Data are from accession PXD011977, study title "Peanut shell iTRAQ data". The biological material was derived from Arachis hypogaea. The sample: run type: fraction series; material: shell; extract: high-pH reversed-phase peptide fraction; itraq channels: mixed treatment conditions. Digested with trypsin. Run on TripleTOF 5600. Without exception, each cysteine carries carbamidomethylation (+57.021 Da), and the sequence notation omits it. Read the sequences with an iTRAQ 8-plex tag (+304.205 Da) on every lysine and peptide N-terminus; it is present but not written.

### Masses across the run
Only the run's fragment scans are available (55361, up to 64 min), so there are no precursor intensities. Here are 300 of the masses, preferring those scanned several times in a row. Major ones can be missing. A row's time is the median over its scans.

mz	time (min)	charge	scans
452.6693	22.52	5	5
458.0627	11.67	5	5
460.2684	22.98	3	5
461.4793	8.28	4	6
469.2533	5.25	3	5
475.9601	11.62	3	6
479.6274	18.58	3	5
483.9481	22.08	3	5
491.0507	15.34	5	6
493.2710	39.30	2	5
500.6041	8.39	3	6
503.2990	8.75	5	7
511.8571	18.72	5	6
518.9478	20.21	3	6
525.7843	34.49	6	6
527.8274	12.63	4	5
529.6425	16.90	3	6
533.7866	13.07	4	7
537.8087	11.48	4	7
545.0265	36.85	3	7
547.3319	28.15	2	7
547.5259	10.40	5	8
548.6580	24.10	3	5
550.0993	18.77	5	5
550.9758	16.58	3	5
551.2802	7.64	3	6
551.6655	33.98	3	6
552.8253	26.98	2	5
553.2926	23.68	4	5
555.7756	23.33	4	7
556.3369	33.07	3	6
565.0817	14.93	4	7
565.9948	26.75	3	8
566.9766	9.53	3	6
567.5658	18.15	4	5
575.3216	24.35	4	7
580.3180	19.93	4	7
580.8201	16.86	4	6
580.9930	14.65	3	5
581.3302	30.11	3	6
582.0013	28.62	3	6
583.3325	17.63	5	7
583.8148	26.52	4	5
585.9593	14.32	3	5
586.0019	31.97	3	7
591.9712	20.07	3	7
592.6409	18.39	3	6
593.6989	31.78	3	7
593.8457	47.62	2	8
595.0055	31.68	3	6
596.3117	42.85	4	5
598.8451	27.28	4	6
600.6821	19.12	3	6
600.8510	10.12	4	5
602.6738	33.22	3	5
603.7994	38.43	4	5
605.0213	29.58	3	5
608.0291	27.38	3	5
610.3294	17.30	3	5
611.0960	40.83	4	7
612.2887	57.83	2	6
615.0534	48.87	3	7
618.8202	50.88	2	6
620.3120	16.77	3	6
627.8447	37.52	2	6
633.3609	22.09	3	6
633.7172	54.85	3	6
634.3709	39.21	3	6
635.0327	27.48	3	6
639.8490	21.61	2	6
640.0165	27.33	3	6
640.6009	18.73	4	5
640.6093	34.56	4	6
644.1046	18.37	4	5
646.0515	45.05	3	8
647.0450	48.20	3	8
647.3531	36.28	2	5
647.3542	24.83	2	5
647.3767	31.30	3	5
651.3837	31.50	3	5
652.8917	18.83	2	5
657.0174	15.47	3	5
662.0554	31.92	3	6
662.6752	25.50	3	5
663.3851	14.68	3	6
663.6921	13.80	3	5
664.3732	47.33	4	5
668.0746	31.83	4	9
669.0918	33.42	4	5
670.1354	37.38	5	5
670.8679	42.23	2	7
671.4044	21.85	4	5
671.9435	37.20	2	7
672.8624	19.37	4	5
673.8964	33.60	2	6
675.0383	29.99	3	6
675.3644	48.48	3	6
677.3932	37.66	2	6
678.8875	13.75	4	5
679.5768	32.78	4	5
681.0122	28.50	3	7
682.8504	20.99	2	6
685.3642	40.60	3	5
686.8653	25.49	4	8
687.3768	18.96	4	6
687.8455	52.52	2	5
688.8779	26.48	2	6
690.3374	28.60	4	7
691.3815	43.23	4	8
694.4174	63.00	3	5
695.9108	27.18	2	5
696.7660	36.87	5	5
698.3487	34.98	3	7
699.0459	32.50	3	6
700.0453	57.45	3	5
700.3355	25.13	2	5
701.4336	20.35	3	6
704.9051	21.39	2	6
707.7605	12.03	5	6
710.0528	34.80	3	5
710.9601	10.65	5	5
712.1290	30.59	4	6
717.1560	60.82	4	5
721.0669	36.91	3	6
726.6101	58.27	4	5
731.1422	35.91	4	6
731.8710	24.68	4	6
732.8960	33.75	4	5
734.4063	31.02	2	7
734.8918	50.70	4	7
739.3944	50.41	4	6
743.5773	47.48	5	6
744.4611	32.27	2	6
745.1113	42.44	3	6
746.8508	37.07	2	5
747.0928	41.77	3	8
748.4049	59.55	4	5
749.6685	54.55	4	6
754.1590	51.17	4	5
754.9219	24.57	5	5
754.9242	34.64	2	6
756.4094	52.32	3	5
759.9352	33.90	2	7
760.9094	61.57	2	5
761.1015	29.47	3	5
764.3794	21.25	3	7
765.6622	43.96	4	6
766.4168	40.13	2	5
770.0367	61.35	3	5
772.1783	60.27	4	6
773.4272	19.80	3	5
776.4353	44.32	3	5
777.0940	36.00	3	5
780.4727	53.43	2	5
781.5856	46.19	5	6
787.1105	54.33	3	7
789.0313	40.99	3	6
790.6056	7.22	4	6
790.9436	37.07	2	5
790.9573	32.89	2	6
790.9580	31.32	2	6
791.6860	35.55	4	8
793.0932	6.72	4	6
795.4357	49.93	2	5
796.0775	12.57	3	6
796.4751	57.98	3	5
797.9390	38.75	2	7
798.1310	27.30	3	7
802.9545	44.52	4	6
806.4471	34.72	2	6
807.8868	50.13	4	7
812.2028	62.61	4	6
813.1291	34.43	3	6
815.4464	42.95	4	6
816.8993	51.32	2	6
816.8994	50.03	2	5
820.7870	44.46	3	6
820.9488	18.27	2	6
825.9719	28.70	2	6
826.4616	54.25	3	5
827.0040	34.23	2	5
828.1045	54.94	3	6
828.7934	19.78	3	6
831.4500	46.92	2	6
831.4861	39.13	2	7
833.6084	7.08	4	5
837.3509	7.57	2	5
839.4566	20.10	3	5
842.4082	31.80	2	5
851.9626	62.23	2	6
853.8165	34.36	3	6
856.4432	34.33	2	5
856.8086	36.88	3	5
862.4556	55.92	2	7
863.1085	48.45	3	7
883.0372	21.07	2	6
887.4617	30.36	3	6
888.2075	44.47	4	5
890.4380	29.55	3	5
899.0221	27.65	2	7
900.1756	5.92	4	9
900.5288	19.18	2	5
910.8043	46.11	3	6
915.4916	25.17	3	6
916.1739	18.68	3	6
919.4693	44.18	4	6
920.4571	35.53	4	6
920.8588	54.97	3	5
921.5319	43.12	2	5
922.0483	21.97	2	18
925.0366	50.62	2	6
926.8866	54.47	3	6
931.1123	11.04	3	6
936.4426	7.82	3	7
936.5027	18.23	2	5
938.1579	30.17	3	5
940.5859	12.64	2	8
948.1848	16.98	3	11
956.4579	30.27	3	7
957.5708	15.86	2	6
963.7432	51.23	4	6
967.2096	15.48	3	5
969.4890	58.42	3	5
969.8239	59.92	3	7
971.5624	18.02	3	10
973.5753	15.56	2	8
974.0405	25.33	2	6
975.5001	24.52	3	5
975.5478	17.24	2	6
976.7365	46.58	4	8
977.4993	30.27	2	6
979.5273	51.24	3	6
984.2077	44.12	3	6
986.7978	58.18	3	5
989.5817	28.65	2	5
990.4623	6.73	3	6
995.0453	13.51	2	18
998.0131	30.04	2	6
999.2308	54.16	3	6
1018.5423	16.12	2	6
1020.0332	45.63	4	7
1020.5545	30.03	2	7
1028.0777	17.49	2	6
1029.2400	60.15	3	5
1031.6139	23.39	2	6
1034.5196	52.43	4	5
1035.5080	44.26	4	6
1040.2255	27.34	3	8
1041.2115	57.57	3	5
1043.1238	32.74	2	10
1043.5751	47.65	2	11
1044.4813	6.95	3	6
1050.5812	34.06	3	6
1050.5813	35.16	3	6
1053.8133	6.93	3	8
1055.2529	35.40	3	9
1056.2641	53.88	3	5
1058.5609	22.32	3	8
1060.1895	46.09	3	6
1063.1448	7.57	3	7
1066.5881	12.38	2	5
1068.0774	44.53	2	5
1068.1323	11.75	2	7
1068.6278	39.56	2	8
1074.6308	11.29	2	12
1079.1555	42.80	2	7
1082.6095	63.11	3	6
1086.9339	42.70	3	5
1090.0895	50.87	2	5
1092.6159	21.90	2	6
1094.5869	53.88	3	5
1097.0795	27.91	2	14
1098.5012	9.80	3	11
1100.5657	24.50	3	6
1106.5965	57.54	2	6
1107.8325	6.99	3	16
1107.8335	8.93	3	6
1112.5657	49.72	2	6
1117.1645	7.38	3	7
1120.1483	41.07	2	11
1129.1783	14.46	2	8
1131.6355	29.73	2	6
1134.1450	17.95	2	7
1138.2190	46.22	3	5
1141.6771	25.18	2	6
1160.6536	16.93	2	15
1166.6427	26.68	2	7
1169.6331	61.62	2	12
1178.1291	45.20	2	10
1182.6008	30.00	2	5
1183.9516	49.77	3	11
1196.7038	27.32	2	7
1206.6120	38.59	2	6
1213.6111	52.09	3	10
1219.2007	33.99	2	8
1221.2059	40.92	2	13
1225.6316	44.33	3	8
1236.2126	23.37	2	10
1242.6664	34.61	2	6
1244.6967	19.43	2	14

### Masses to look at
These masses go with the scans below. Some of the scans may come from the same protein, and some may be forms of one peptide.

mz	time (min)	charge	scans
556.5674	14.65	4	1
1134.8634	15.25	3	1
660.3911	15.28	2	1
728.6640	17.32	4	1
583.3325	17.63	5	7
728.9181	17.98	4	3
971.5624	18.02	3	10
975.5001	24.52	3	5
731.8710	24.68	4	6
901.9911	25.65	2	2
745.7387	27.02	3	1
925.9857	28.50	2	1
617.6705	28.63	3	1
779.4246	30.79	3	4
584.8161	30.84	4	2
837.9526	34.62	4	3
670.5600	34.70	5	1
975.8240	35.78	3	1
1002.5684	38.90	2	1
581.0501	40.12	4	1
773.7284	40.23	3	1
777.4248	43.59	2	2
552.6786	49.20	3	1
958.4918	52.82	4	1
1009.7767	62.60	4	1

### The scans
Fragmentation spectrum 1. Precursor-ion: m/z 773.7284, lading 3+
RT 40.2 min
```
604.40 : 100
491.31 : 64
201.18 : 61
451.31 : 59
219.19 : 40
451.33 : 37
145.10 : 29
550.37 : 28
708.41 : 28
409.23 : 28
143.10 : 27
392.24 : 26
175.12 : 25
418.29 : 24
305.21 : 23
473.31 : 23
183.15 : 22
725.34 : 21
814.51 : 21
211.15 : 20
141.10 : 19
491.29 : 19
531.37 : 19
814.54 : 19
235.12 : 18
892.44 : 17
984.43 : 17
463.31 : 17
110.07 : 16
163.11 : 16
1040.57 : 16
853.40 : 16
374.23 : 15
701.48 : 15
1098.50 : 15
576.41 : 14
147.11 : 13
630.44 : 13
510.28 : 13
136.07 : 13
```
Ion assignments:
175.12 y1
409.23 y3
725.34 y6
853.40 y7
1098.50 y9
392.24 b1
491.31 b2
604.40 b3
814.54 b5
473.31 b2-H2O
463.31 a2
576.41 a3
110.07 imm H
Candidates, best first:
#1 SVIPIFEMNMQMANPHR - confident

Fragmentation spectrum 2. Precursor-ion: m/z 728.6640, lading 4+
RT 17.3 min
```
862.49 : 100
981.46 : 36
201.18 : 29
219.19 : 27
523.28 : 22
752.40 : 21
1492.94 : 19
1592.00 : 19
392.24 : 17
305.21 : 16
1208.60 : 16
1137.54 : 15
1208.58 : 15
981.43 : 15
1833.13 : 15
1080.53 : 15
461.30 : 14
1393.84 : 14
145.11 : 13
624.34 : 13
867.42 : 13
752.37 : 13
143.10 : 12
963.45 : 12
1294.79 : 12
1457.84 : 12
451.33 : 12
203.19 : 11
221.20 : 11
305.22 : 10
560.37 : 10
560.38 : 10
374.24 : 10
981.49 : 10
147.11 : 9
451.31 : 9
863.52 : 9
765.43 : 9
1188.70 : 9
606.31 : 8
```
Ion assignments:
451.33 y1
765.43 y4
862.49 y5
1294.79 y6
1393.84 y7
1492.94 y8
1592.00 y9
1833.13 y12
392.24 b1
523.28 b2
624.34 b3
752.40 b4
606.31 b3-H2O
963.45 b6-NH3
Candidates, best first:
#1 SMTQNNVGALVVVKPGEQK - confident

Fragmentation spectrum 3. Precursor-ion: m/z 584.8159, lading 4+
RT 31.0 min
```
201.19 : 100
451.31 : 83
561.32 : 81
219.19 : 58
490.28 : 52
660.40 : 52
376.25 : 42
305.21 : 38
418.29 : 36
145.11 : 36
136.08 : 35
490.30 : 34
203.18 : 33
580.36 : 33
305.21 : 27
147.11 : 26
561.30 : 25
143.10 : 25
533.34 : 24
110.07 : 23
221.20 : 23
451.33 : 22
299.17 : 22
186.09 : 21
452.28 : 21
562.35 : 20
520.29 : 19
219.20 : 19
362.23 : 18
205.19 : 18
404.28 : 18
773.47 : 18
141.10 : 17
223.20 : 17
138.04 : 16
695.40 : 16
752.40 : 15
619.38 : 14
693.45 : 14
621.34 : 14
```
Ion assignments:
451.31 y1
580.36 y2
695.40 y3
752.40 y4
376.25 b1
490.30 b2
561.32 b3
660.40 b4
773.47 b5
562.35 y2-H2O
533.34 a3
Candidates, best first:
#1 ANAVLNALAEGQQGDEK - confident

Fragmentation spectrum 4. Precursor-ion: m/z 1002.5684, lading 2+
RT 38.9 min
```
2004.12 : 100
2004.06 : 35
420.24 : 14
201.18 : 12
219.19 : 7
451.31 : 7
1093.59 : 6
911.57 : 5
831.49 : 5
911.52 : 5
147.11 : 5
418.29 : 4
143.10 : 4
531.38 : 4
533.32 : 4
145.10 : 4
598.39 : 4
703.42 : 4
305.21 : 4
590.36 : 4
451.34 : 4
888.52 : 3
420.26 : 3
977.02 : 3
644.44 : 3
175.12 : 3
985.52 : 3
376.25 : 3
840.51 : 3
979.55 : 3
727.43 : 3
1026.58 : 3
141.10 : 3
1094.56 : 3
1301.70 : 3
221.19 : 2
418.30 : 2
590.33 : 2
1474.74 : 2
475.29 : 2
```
Ion assignments:
451.31 y1
598.39 y2
727.43 y3
840.51 y4
911.57 y5
1026.58 y6
1301.70 y8
420.24 b1
533.32 b2
590.33 b3
703.42 b4
831.49 b5
1093.59 b7
2004.12 precursor
305.21 cleaved tag
Candidates, best first:
#1 DIGLQFN(+0.98)AIEFK - probable

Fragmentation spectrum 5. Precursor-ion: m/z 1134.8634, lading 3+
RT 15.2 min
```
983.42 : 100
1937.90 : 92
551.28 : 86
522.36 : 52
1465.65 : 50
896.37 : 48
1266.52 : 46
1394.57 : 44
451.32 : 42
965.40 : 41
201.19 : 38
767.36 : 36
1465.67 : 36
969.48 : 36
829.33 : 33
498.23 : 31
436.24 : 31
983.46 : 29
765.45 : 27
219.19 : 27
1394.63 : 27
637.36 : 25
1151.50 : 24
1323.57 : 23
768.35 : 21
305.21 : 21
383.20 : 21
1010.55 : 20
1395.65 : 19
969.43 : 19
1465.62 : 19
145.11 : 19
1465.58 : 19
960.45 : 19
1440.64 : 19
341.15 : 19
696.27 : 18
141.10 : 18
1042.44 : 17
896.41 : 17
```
Ion assignments:
451.32 y1
522.36 y2
765.45 y4
436.24 b1
551.28 b2
767.36 b4
896.41 b5
983.42 b6
1151.50 b8
1323.57 b10
1394.63 b11
1465.65 b12
960.45 y15-NH3(2+)
965.40 b6-H2O
383.20 internal-PPTS
Candidates, best first:
#1 MDTDESPADGAAPPTSNDTDVNMQDAK via the M+1 peak - probable

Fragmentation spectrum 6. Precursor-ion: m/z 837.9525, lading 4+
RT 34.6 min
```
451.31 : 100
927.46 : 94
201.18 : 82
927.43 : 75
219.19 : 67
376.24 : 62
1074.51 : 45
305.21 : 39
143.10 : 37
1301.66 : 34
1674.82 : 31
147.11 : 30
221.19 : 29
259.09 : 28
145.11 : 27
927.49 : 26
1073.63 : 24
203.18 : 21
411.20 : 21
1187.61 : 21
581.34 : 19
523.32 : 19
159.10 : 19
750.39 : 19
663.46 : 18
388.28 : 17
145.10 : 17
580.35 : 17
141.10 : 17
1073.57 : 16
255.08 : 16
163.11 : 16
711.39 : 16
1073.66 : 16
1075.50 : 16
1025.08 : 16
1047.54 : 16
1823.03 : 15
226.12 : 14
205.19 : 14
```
Ion assignments:
451.31 y1
663.46 y3
1073.66 y7
1823.03 y11
376.24 b1
523.32 b2
580.35 b3
711.39 b4
927.46 b6
1074.51 b7
1187.61 b8
1301.66 b9
750.39 internal-DSDK
305.21 cleaved tag
Candidates, best first:
#1 AFGMTDFINPQDSDKPPSELVK - confident

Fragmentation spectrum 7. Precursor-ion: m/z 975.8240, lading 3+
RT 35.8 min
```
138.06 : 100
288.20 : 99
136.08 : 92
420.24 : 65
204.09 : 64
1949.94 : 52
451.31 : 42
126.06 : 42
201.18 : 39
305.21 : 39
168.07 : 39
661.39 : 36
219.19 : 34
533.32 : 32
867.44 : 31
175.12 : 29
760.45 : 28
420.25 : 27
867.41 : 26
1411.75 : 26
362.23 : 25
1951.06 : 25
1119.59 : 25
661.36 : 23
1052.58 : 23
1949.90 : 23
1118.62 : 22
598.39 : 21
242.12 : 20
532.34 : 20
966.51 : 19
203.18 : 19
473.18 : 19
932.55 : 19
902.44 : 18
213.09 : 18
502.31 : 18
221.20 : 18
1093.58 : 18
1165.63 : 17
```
Ion assignments:
175.12 y1
288.20 y2
420.24 b1
533.32 b2
661.39 b3
760.45 b4
136.08 imm Y
305.21 cleaved tag
Candidates, best first:
#1 N(+0.98)LQVTASYPDGQSYQLSHEVDLR - possible

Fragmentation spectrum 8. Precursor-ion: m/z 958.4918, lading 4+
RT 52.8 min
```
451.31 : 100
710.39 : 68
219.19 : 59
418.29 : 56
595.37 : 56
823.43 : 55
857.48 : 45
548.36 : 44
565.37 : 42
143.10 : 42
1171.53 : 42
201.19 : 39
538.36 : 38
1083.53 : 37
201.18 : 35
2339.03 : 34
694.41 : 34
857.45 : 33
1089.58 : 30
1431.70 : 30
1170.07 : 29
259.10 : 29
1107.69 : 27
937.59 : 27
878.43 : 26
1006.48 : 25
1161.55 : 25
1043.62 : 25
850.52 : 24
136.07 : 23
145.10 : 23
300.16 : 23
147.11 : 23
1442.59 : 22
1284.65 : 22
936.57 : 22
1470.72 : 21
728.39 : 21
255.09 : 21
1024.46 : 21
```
Ion assignments:
451.31 y1
538.36 y2
595.37 y3
418.29 b1
565.37 b2
694.41 b3
823.43 b4
1083.53 b6
1170.07 b14(2+)
1431.70 b19(2+)
1161.55 b14-NH3(2+)
Candidates, best first:
#1 IFEEMEDEDFTESKPALQNLFNGSK - probable

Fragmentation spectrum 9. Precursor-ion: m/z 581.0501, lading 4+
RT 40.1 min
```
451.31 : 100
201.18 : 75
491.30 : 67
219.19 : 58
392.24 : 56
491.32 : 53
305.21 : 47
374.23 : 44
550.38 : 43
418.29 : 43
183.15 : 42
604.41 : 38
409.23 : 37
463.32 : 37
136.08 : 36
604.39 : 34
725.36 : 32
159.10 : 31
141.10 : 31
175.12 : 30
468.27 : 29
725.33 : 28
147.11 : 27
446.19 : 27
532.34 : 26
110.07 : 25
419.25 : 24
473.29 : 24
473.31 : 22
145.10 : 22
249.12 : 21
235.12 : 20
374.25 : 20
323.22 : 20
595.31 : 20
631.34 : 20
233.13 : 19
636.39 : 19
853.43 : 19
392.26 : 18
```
Ion assignments:
175.12 y1
409.23 y3
725.36 y6
392.24 b1
491.32 b2
604.39 b3
473.31 b2-H2O
463.32 a2
110.07 imm H
Candidates, best first:
#1 SVIPIFEMNMQMANPHR via the M+2 peak - unlikely
#2 SVIPIFEMNMQMAN(+0.98)PHR via the M+1 peak - unlikely

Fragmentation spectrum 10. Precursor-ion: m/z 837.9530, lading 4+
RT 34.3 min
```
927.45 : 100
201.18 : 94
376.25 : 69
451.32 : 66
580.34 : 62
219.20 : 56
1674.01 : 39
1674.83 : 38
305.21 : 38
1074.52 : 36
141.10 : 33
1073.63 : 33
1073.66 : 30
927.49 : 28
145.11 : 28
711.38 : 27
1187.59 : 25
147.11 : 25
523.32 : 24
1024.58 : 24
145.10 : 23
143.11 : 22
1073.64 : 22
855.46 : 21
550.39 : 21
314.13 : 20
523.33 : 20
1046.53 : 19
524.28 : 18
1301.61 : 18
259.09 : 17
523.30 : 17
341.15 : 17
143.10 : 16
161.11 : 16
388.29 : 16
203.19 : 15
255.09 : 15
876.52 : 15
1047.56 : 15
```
Same precursor as scan 6 and at about the same time. Recurring here: that scan's b2, b3, b4, b6, b7, b8, y1 and y7.
Ion assignments:
451.32 y1
550.39 y2
1073.66 y7
1024.58 y13(2+)
376.25 b1
523.32 b2
580.34 b3
711.38 b4
927.45 b6
1074.52 b7
1187.59 b8
1046.53 a7
305.21 cleaved tag
Candidates, best first:
#1 AFGMTDFINPQDSDKPPSELVK - confident

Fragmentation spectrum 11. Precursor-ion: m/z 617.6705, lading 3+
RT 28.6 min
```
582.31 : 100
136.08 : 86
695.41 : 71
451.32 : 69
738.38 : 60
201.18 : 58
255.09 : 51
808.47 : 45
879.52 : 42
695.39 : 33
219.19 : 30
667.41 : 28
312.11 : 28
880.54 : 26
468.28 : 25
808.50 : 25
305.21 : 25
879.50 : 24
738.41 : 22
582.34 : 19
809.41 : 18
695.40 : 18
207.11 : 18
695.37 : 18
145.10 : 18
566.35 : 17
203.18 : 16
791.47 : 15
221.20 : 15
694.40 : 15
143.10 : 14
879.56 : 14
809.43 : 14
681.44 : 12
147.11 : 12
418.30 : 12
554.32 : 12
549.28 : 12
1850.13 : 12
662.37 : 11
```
Ion assignments:
451.32 y1
566.35 y2
809.43 y5
468.28 b1
582.31 b2
695.40 b3
808.47 b4
879.52 b5
791.47 b4-NH3
554.32 a2
667.41 a3
136.08 imm Y
Candidates, best first:
#1 YNLLAYAGDDK - confident

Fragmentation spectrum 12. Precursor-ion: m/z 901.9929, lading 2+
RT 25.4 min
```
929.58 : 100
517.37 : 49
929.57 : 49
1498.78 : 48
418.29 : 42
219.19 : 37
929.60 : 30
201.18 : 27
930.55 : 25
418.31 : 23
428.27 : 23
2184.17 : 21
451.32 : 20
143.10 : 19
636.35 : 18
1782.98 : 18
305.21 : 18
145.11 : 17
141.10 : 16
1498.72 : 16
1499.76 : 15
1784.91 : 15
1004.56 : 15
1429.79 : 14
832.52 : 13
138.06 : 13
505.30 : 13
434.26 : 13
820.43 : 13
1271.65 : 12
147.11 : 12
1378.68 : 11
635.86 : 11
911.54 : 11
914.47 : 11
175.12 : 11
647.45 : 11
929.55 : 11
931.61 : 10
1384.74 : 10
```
Ion assignments:
175.12 y1
428.27 y4
1271.65 y11
1384.74 y12
Candidates, best first:
#1 GGLEQMNLVEVGPR - probable

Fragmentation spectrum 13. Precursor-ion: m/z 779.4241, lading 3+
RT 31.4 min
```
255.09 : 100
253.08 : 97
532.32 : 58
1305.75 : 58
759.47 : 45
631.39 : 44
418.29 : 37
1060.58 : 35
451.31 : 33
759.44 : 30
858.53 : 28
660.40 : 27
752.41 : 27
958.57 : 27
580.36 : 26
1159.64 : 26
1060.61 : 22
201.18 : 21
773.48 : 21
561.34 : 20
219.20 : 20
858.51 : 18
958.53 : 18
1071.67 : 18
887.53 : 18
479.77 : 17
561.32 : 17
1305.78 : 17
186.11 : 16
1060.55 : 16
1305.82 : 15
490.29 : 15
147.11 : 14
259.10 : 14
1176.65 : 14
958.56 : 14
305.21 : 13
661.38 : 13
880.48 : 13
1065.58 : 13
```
The same neutral mass as scan 3, at another charge and at about the same time. The peaks in common include scan 3's b3, b4, b5, y1, y2 and y4.
Ion assignments:
451.31 y1
580.36 y2
752.41 y4
880.48 y5
490.29 b2
561.32 b3
660.40 b4
773.48 b5
887.53 b6
958.56 b7
305.21 cleaved tag
Candidates, best first:
#1 ANAVLNALAEGQQGDEK - confident

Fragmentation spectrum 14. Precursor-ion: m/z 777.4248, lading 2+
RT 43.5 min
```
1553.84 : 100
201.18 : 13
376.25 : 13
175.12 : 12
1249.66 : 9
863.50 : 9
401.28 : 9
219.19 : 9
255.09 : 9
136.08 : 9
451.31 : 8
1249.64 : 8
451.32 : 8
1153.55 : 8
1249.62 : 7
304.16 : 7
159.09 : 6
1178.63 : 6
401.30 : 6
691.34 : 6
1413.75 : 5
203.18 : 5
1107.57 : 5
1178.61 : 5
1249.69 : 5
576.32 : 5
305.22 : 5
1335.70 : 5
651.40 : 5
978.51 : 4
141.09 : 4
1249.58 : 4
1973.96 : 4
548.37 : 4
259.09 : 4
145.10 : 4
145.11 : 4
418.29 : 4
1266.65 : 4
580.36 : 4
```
Ion assignments:
175.12 y1
401.28 y3
863.50 y7
1107.57 y9
1178.61 y10
376.25 b1
576.32 b3
691.34 b4
1153.55 b8
1266.65 b9
1553.84 precursor
Candidates, best first:
#1 AAEDSFLDLIR - confident

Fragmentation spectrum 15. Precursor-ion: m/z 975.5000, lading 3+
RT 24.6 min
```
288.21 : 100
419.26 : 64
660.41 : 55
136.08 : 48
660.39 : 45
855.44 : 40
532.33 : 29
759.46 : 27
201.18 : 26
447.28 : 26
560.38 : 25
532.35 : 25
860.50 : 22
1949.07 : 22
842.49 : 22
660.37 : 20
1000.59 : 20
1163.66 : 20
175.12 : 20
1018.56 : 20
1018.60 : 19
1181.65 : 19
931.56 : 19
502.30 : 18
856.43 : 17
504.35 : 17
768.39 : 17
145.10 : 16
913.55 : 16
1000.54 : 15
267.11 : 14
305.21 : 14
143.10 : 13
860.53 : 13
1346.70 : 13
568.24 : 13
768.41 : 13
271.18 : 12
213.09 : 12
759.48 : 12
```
Ion assignments:
175.12 y1
288.21 y2
502.30 y4
768.41 y6
855.44 y7
1346.70 y11
419.26 b1
532.35 b2
660.39 b3
759.46 b4
860.53 b5
931.56 b6
1018.60 b7
1181.65 b8
271.18 y2-NH3
842.49 b5-H2O
913.55 b6-H2O
1000.59 b7-H2O
1163.66 b8-H2O
504.35 a2
213.09 internal-PD
267.11 internal-HE
136.08 imm Y
Candidates, best first:
#1 NLQVTASYPDGQSYQLSHEVDLR - confident

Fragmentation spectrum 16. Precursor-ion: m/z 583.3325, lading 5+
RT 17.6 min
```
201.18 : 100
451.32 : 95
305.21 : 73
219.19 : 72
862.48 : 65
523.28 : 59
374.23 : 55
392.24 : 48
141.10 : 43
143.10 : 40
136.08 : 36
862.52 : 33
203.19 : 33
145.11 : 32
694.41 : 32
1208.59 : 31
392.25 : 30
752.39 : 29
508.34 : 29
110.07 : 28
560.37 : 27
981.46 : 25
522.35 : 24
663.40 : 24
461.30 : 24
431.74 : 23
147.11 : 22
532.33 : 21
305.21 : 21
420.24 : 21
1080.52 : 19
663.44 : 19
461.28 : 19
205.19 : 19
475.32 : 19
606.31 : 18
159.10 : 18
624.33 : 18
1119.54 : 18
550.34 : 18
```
Relative to scan 2, the neutral mass is about 1.00 Da heavier. Recurring here: scan 2's b1, b2, b3, b4, y1 and y5.
Ion assignments:
451.32 y1
862.48 y5
431.74 y5(2+)
392.24 b1
523.28 b2
624.33 b3
752.39 b4
981.46 b6
1080.52 b7
1208.59 b9
606.31 b3-H2O
1119.54 b8-H2O
305.21 cleaved tag
Candidates, best first:
#1 SMTQNN(+0.98)VGALVVVKPGEQK - likely
#2 SMTQN(+0.98)NVGALVVVKPGEQK - unlikely

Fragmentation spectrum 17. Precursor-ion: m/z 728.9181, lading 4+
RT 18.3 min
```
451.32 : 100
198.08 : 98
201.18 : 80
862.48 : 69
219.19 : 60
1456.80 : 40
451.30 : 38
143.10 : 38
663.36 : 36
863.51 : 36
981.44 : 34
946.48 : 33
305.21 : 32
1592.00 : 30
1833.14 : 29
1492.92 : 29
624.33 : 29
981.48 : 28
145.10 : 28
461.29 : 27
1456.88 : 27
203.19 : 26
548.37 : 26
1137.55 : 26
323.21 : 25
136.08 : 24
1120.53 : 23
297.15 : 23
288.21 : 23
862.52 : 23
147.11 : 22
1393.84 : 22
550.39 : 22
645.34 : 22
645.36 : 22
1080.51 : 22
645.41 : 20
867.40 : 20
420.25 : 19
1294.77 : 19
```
Against scan 2, the neutral mass is about 1.02 Da heavier. The peaks in common include scan 2's b3, y1, y5, y7, y8, y9 and y12.
Ion assignments:
451.32 y1
862.48 y5
1393.84 y7
1492.92 y8
1592.00 y9
1833.14 y12
624.33 b3
981.44 b6
1137.55 b8
1120.53 b8-NH3
305.21 cleaved tag
Candidates, best first:
#1 SMTQNN(+0.98)VGALVVVKPGEQK - possible
#2 SMTQN(+0.98)NVGALVVVKPGEQK - possible
#3 SMTQ(+0.98)NNVGALVVVKPGEQK - unlikely

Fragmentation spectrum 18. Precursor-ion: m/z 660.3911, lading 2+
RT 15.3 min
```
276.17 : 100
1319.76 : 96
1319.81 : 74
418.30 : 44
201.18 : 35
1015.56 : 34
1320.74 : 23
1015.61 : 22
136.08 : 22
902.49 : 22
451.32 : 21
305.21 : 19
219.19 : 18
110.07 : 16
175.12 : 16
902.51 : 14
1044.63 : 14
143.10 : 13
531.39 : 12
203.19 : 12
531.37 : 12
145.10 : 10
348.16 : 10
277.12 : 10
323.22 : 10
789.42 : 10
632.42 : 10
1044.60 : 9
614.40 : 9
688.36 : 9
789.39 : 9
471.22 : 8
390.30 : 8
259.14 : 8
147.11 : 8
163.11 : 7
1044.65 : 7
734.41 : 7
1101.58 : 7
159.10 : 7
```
Ion assignments:
175.12 y1
276.17 y2
688.36 y6
789.42 y7
902.49 y8
418.30 b1
531.37 b2
632.42 b3
1044.63 b7
259.14 y2-NH3
471.22 y4-NH3
390.30 a1
305.21 cleaved tag
Candidates, best first:
#1 LITVTPDTR - confident

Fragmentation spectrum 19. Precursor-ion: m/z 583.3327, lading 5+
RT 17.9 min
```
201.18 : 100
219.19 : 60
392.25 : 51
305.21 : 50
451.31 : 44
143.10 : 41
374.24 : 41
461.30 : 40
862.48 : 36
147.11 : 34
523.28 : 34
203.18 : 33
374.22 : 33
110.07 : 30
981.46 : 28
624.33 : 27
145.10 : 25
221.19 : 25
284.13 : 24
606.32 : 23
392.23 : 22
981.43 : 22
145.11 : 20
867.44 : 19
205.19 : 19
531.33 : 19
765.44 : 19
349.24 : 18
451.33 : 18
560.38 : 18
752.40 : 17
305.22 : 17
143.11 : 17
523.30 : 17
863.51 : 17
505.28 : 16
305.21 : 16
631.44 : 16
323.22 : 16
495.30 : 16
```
Compared with scan 2, the neutral mass is about 1.00 Da heavier. Shared peaks include that scan's b1, b2, b3, b4, y4 and y5.
Ion assignments:
451.31 y1
765.44 y4
862.48 y5
531.33 y9(3+)
392.25 b1
523.28 b2
624.33 b3
752.40 b4
981.46 b6
374.22 y4-H2O(2+)
505.28 b2-H2O
606.32 b3-H2O
305.21 cleaved tag
Candidates, best first:
#1 SMTQNN(+0.98)VGALVVVKPGEQK - possible
#2 SMTQN(+0.98)NVGALVVVKPGEQK - unlikely

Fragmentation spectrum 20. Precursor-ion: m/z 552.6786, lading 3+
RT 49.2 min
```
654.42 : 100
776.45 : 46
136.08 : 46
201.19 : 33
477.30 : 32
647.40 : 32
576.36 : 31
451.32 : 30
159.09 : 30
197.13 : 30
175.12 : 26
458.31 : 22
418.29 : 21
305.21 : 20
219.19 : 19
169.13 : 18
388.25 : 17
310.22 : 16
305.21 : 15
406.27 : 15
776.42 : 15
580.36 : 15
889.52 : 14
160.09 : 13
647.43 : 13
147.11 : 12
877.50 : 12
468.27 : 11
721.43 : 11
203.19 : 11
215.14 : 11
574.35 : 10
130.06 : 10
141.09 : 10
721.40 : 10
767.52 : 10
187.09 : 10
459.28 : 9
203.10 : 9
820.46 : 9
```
Ion assignments:
175.12 y1
458.31 y4
654.42 y6
767.52 y7
477.30 b2
576.36 b3
647.40 b4
776.45 b5
889.52 b6
305.21 cleaved tag
Candidates, best first:
#1 TAVAELLPVLVAR - confident

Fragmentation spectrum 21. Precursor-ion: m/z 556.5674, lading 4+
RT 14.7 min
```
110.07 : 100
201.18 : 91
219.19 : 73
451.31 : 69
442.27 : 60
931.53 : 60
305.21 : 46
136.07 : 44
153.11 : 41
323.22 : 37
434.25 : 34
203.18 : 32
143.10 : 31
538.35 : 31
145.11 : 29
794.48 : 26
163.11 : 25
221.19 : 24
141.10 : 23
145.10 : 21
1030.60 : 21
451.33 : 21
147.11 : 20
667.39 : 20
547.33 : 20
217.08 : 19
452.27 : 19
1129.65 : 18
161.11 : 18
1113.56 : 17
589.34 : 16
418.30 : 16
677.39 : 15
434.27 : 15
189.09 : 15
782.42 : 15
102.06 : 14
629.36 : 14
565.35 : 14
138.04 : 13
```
Ion assignments:
451.31 y1
538.35 y2
667.39 y3
782.42 y4
442.27 b1
794.48 b5
931.53 b6
1030.60 b7
565.35 b8(2+)
629.36 b9(2+)
677.39 b4-H2O
589.34 internal-PGVVHV
102.06 imm E
110.07 imm H
305.21 cleaved tag
Candidates, best first:
#1 HPGVVHVVQALDESK - confident

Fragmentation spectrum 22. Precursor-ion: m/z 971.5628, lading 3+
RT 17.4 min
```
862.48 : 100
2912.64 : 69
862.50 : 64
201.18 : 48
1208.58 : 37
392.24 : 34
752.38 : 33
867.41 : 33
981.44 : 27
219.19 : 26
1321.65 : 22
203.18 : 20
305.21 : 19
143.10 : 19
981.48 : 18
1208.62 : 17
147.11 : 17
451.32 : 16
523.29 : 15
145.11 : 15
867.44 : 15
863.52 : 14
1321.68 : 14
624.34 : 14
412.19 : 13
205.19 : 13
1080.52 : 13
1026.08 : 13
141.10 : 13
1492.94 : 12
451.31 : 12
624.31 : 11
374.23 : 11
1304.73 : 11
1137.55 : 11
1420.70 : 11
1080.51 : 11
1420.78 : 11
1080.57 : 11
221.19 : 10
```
Against scan 2, this peptide measures about 1.04 Da heavier. The peaks in common include that scan's b1, b2, b3, y1, y5 and y8.
Ion assignments:
451.32 y1
862.50 y5
1492.94 y8
392.24 b1
523.29 b2
624.34 b3
752.38 b4
867.41 b5
981.44 b6
1080.52 b7
1137.55 b8
1208.58 b9
1321.68 b10
1026.08 b14(2+)
2912.64 precursor
Candidates, best first:
#1 SMTQN(+0.98)NVGALVVVKPGEQK - probable

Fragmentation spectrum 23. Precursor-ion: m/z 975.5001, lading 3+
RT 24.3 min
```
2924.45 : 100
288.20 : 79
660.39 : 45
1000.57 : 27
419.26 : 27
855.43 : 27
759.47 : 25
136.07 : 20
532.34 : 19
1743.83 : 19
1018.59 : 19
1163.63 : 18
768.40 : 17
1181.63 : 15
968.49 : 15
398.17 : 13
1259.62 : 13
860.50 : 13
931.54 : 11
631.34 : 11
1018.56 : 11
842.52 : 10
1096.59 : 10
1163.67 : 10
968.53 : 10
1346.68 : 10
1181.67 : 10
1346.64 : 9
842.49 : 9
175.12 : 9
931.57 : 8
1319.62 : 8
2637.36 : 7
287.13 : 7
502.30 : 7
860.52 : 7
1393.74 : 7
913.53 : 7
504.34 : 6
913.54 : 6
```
Same precursor as scan 15 and at about the same time. Recurring here: scan 15's b7, b8, y1, y2, y4, y6, y7 and y11.
Ion assignments:
175.12 y1
288.20 y2
502.30 y4
631.34 y5
768.40 y6
855.43 y7
968.53 y8
1096.59 y9
1259.62 y10
1346.68 y11
1743.83 y15
419.26 b1
532.34 b2
660.39 b3
759.47 b4
860.52 b5
931.54 b6
1018.59 b7
1181.63 b8
1393.74 b10
842.52 b5-H2O
913.54 b6-H2O
1000.57 b7-H2O
1163.63 b8-H2O
504.34 a2
2924.45 precursor
398.17 internal-PDGQ
136.07 imm Y
Candidates, best first:
#1 NLQVTASYPDGQSYQLSHEVDLR - confident

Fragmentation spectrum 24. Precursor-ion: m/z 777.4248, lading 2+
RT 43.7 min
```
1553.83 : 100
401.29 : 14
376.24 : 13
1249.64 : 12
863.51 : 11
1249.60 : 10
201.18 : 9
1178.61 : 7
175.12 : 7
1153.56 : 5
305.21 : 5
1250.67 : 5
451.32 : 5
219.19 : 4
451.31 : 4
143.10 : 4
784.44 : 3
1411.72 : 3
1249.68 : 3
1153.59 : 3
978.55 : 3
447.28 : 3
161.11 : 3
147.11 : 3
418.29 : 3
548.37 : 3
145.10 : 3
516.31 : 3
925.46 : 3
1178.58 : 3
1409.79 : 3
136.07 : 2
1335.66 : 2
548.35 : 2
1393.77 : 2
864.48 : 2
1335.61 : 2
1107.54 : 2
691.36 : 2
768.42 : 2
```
Same precursor as scan 14 and at about the same time. Shared peaks include scan 14's b4, b8, y1, y3, y7 and y10.
Ion assignments:
175.12 y1
401.29 y3
516.31 y4
863.51 y7
1178.61 y10
447.28 b2
691.36 b4
925.46 b6
1153.56 b8
768.42 precursor-H2O(2+)
305.21 cleaved tag
Candidates, best first:
#1 AAEDSFLDLIR - confident

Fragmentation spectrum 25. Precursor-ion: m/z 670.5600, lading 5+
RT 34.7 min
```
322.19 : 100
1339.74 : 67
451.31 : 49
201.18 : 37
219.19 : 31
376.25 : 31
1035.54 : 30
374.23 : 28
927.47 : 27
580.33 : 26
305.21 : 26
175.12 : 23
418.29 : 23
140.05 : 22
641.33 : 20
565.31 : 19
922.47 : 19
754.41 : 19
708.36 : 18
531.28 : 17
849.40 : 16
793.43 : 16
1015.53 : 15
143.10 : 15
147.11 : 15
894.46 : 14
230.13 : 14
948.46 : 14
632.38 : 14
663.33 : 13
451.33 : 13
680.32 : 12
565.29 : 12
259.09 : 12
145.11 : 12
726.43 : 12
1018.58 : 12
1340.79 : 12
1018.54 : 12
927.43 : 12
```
The same neutral mass as scan 6, at another charge and at about the same time. Shared peaks include scan 6's b1, b6 and y1.
Ion assignments:
451.31 y1
376.25 b1
580.33 b3
927.47 b6
Candidates, best first:
#1 AFGMTDFINPQDSDKPPSELVK - possible

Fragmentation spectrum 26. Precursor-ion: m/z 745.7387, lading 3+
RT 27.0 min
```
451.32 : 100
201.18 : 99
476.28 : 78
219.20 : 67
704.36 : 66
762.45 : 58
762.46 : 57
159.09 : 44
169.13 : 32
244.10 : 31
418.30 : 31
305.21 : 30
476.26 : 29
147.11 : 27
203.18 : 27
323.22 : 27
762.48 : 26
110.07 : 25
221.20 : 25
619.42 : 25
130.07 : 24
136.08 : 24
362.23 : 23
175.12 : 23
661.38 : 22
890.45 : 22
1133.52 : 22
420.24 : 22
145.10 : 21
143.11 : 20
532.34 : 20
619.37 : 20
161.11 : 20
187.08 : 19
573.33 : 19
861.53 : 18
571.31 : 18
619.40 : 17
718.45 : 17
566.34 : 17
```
Ion assignments:
451.32 y1
619.40 y3
418.30 b1
532.34 b2
619.37 b3
718.45 b4
159.09 imm W
Candidates, best first:
#1 LNSVNWGEGGNALPAK - likely

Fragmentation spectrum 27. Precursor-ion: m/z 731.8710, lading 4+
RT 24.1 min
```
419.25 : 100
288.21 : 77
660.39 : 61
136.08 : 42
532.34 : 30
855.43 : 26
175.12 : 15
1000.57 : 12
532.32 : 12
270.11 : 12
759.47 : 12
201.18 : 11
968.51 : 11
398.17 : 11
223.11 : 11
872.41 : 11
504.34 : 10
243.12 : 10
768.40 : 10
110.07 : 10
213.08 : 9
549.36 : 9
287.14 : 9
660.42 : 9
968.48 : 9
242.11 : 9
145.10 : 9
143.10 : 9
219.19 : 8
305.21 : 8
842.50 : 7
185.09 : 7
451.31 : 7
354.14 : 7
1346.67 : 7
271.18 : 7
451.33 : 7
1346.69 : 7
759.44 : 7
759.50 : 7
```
Same neutral mass as scan 15, in a different charge state. Shared peaks include scan 15's b2, b3, b4, y1, y2, y6, y7 and y11.
Ion assignments:
175.12 y1
288.21 y2
768.40 y6
855.43 y7
968.51 y8
1346.67 y11
872.41 y15(2+)
419.25 b1
532.34 b2
660.39 b3
759.47 b4
271.18 y2-NH3
842.50 b5-H2O
1000.57 b7-H2O
504.34 a2
270.11 internal-PDG
354.14 internal-SHE
398.17 internal-PDGQ
110.07 imm H
136.08 imm Y
305.21 cleaved tag
Candidates, best first:
#1 NLQVTASYPDGQSYQLSHEVDLR - confident

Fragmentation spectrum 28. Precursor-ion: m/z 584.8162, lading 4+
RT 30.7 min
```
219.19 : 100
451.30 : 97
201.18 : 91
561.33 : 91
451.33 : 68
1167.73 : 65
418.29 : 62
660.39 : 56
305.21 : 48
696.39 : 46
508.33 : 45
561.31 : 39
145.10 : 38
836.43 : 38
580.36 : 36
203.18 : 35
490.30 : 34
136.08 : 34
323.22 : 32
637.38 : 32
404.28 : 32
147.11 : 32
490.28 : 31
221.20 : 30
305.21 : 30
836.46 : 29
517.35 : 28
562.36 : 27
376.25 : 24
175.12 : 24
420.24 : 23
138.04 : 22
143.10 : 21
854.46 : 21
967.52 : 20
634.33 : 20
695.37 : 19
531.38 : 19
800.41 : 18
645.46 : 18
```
The same precursor as scan 3 and at about the same time. Recurring here: scan 3's b1, b2, b3, b4 and y2.
Ion assignments:
580.36 y2
376.25 b1
490.30 b2
561.33 b3
660.39 b4
562.36 y2-H2O
305.21 cleaved tag
Candidates, best first:
#1 ANAVLNALAEGQQGDEK - probable

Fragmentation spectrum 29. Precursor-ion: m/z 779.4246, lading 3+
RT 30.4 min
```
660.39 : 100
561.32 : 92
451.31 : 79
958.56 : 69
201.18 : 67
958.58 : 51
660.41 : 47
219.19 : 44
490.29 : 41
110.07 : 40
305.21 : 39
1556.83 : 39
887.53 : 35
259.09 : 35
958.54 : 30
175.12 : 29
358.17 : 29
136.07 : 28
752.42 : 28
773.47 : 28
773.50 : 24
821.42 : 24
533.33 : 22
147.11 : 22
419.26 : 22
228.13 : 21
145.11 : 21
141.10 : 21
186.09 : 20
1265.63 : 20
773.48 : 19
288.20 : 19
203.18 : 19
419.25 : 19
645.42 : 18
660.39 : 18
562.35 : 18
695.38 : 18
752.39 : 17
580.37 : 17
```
Same precursor as scan 13. The peaks in common include that scan's b3, b4, b5, b6, b7, y1, y2 and y4.
Ion assignments:
451.31 y1
580.37 y2
695.38 y3
752.42 y4
1265.63 y9
490.29 b2
561.32 b3
660.39 b4
773.48 b5
887.53 b6
958.56 b7
562.35 y2-H2O
533.33 a3
186.09 internal-NA
228.13 internal-LN
Candidates, best first:
#1 ANAVLNALAEGQQGDEK - confident

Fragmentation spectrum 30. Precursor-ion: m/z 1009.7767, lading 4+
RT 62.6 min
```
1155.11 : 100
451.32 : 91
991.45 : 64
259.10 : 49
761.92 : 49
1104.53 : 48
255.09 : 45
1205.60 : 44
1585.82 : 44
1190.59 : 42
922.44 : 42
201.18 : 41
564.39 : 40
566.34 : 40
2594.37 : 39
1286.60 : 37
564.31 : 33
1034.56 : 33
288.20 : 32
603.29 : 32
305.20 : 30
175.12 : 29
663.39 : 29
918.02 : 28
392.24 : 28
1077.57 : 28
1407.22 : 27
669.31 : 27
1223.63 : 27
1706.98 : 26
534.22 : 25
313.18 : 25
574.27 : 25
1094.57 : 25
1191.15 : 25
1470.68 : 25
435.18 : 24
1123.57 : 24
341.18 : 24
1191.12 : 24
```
Ion assignments:
175.12 y1
288.20 y2
564.31 y4
663.39 y5
1034.56 y8
1155.11 y17(2+)
2594.37 y20
392.24 b1
922.44 b6
1223.63 b9
991.45 b7-H2O
1104.53 b8-H2O
1205.60 b9-H2O
435.18 internal-TFAD
Candidates, best first:
#1 SSEQGESITFADVAGVDEAKEELEEIVEFLR via the M+1 peak - probable

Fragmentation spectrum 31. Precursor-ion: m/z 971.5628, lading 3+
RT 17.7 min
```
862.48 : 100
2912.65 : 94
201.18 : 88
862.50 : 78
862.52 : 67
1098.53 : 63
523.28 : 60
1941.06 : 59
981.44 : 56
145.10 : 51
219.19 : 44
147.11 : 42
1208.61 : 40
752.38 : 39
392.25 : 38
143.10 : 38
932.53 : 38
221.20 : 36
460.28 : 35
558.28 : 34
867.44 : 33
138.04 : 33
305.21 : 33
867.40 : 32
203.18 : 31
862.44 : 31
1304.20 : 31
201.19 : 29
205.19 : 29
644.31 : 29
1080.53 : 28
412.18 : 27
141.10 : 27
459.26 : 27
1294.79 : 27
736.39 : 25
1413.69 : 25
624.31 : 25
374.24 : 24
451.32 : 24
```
Ion assignments:
451.32 y1
862.50 y5
1294.79 y6
392.25 b1
523.28 b2
752.38 b4
981.44 b6
1080.53 b7
1208.61 b9
2912.65 precursor
412.18 internal-PGEQ
Candidates, best first:
#1 SMTQNN(+0.98)VGALVVVKPGEQK - possible
#2 SMTQN(+0.98)NVGALVVVKPGEQK - unlikely
#3 SMTQNNVGALVVVKPGEQK via the M+1 peak - unlikely

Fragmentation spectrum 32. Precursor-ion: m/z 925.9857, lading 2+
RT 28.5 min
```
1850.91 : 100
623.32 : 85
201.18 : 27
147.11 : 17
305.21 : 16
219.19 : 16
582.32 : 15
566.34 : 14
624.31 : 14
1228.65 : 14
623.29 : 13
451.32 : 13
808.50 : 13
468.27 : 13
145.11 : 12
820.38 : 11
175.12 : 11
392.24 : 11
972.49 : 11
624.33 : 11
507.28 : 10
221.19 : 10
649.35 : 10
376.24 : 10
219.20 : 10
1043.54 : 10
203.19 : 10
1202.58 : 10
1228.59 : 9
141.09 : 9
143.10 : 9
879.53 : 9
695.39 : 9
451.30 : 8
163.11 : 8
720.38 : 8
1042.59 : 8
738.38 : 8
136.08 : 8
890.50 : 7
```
The same neutral mass as scan 11, in a different charge state and at about the same time. The peaks in common include that scan's b1, b2, b5, y1 and y2.
Ion assignments:
451.32 y1
566.34 y2
738.38 y4
972.49 y6
1043.54 y7
468.27 b1
582.32 b2
808.50 b4
879.53 b5
1042.59 b6
720.38 y4-H2O
136.08 imm Y
Candidates, best first:
#1 YNLLAYAGDDK - confident

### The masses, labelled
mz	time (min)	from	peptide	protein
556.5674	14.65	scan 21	HPGVVHVVQALDESK	Protein kinase domain-containing protein (A0A445B3Z7)
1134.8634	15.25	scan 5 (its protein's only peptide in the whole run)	MDTDESPADGAAPPTSNDTDVNMQDAK via the M+1 peak	Uncharacterized protein (A0A445BQ62) (rests on one peptide)
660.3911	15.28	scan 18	LITVTPDTR	CBS domain-containing protein (A0A444YBV0)
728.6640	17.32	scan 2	SMTQNNVGALVVVKPGEQK	CBS domain-containing protein (A0A444YBV0)
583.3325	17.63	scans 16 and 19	SMTQNN(+0.98)VGALVVVKPGEQK (site uncertain)	CBS domain-containing protein (A0A444YBV0)
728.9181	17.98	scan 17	SMTQNN(+0.98)VGALVVVKPGEQK (site uncertain)	CBS domain-containing protein (A0A444YBV0)
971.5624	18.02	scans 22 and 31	SMTQN(+0.98)NVGALVVVKPGEQK	CBS domain-containing protein (A0A444YBV0)
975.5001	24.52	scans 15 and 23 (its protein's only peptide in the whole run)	NLQVTASYPDGQSYQLSHEVDLR	Mannose glucose binding lectin (Q5UIQ0) (rests on one peptide)
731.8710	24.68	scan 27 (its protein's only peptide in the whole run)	NLQVTASYPDGQSYQLSHEVDLR	Mannose glucose binding lectin (Q5UIQ0) (rests on one peptide)
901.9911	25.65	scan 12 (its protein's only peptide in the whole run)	GGLEQMNLVEVGPR	Brix domain-containing protein (A0A445DAW5) (rests on one peptide)
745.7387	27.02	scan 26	LNSVNWGEGGNALPAK (uncertain)	TF-B3 domain-containing protein (A0A445E3T7), if the peptide is right
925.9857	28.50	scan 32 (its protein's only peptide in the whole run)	YNLLAYAGDDK	Uncharacterized protein (A0A445AN79) (rests on one peptide)
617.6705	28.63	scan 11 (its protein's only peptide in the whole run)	YNLLAYAGDDK	Uncharacterized protein (A0A445AN79) (rests on one peptide)
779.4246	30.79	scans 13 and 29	ANAVLNALAEGQQGDEK	Probable 6-phosphogluconolactonase (A0A445BSF3)
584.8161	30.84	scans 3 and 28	ANAVLNALAEGQQGDEK	Probable 6-phosphogluconolactonase (A0A445BSF3)
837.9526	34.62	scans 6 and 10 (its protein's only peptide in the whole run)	AFGMTDFINPQDSDKPPSELVK	Enoyl reductase (ER) domain-containing protein (A0A445A8Q3) (rests on one peptide)
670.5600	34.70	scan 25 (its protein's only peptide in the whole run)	AFGMTDFINPQDSDKPPSELVK (uncertain)	Enoyl reductase (ER) domain-containing protein (A0A445A8Q3), if the peptide is right (rests on one peptide)
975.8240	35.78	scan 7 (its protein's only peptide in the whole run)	N(+0.98)LQVTASYPDGQSYQLSHEVDLR (uncertain)	Mannose glucose binding lectin (Q5UIQ0), if the peptide is right (rests on one peptide)
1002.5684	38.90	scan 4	DIGLQFN(+0.98)AIEFK	TF-B3 domain-containing protein (A0A445E3T7)
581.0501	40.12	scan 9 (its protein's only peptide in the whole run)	SVIPIFEMNMQMANPHR via the M+2 peak (only a guess)	K Homology domain-containing protein (A0A444YKH6), if the peptide is right (rests on one peptide)
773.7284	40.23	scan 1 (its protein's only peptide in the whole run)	SVIPIFEMNMQMANPHR	K Homology domain-containing protein (A0A444YKH6) (rests on one peptide)
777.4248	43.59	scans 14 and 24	AAEDSFLDLIR	Protein kinase domain-containing protein (A0A445B3Z7)
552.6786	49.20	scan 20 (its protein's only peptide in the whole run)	TAVAELLPVLVAR	Vacuolar protein sorting-associated protein 54 C-terminal domain-containing protein (A0A445DUQ1) (rests on one peptide)
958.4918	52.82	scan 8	IFEEMEDEDFTESKPALQNLFNGSK	TF-B3 domain-containing protein (A0A445E3T7)
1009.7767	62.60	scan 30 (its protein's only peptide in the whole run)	SSEQGESITFADVAGVDEAKEELEEIVEFLR via the M+1 peak	AAA+ ATPase domain-containing protein (A0A445C7Y3) (rests on one peptide)

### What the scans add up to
- Scans 2, 16, 17, 18, 19, 22 and 31: 2 peptides of CBS domain-containing protein (Ahy_B07g087366, A0A444YBV0). These scans cover residues 86-104 and 141-149 of its 206 residues.
- Scans 4 and 8: 2 peptides of TF-B3 domain-containing protein (Ahy_A03g016605, A0A445E3T7). These scans cover residues 112-136 and 156-167 of its 396 residues. Scan 26 may belong here too.
- Scans 14, 21 and 24: 2 peptides of Protein kinase domain-containing protein (Ahy_A10g047996, A0A445B3Z7). These scans cover residues 95-105 and 116-130 of its 985 residues.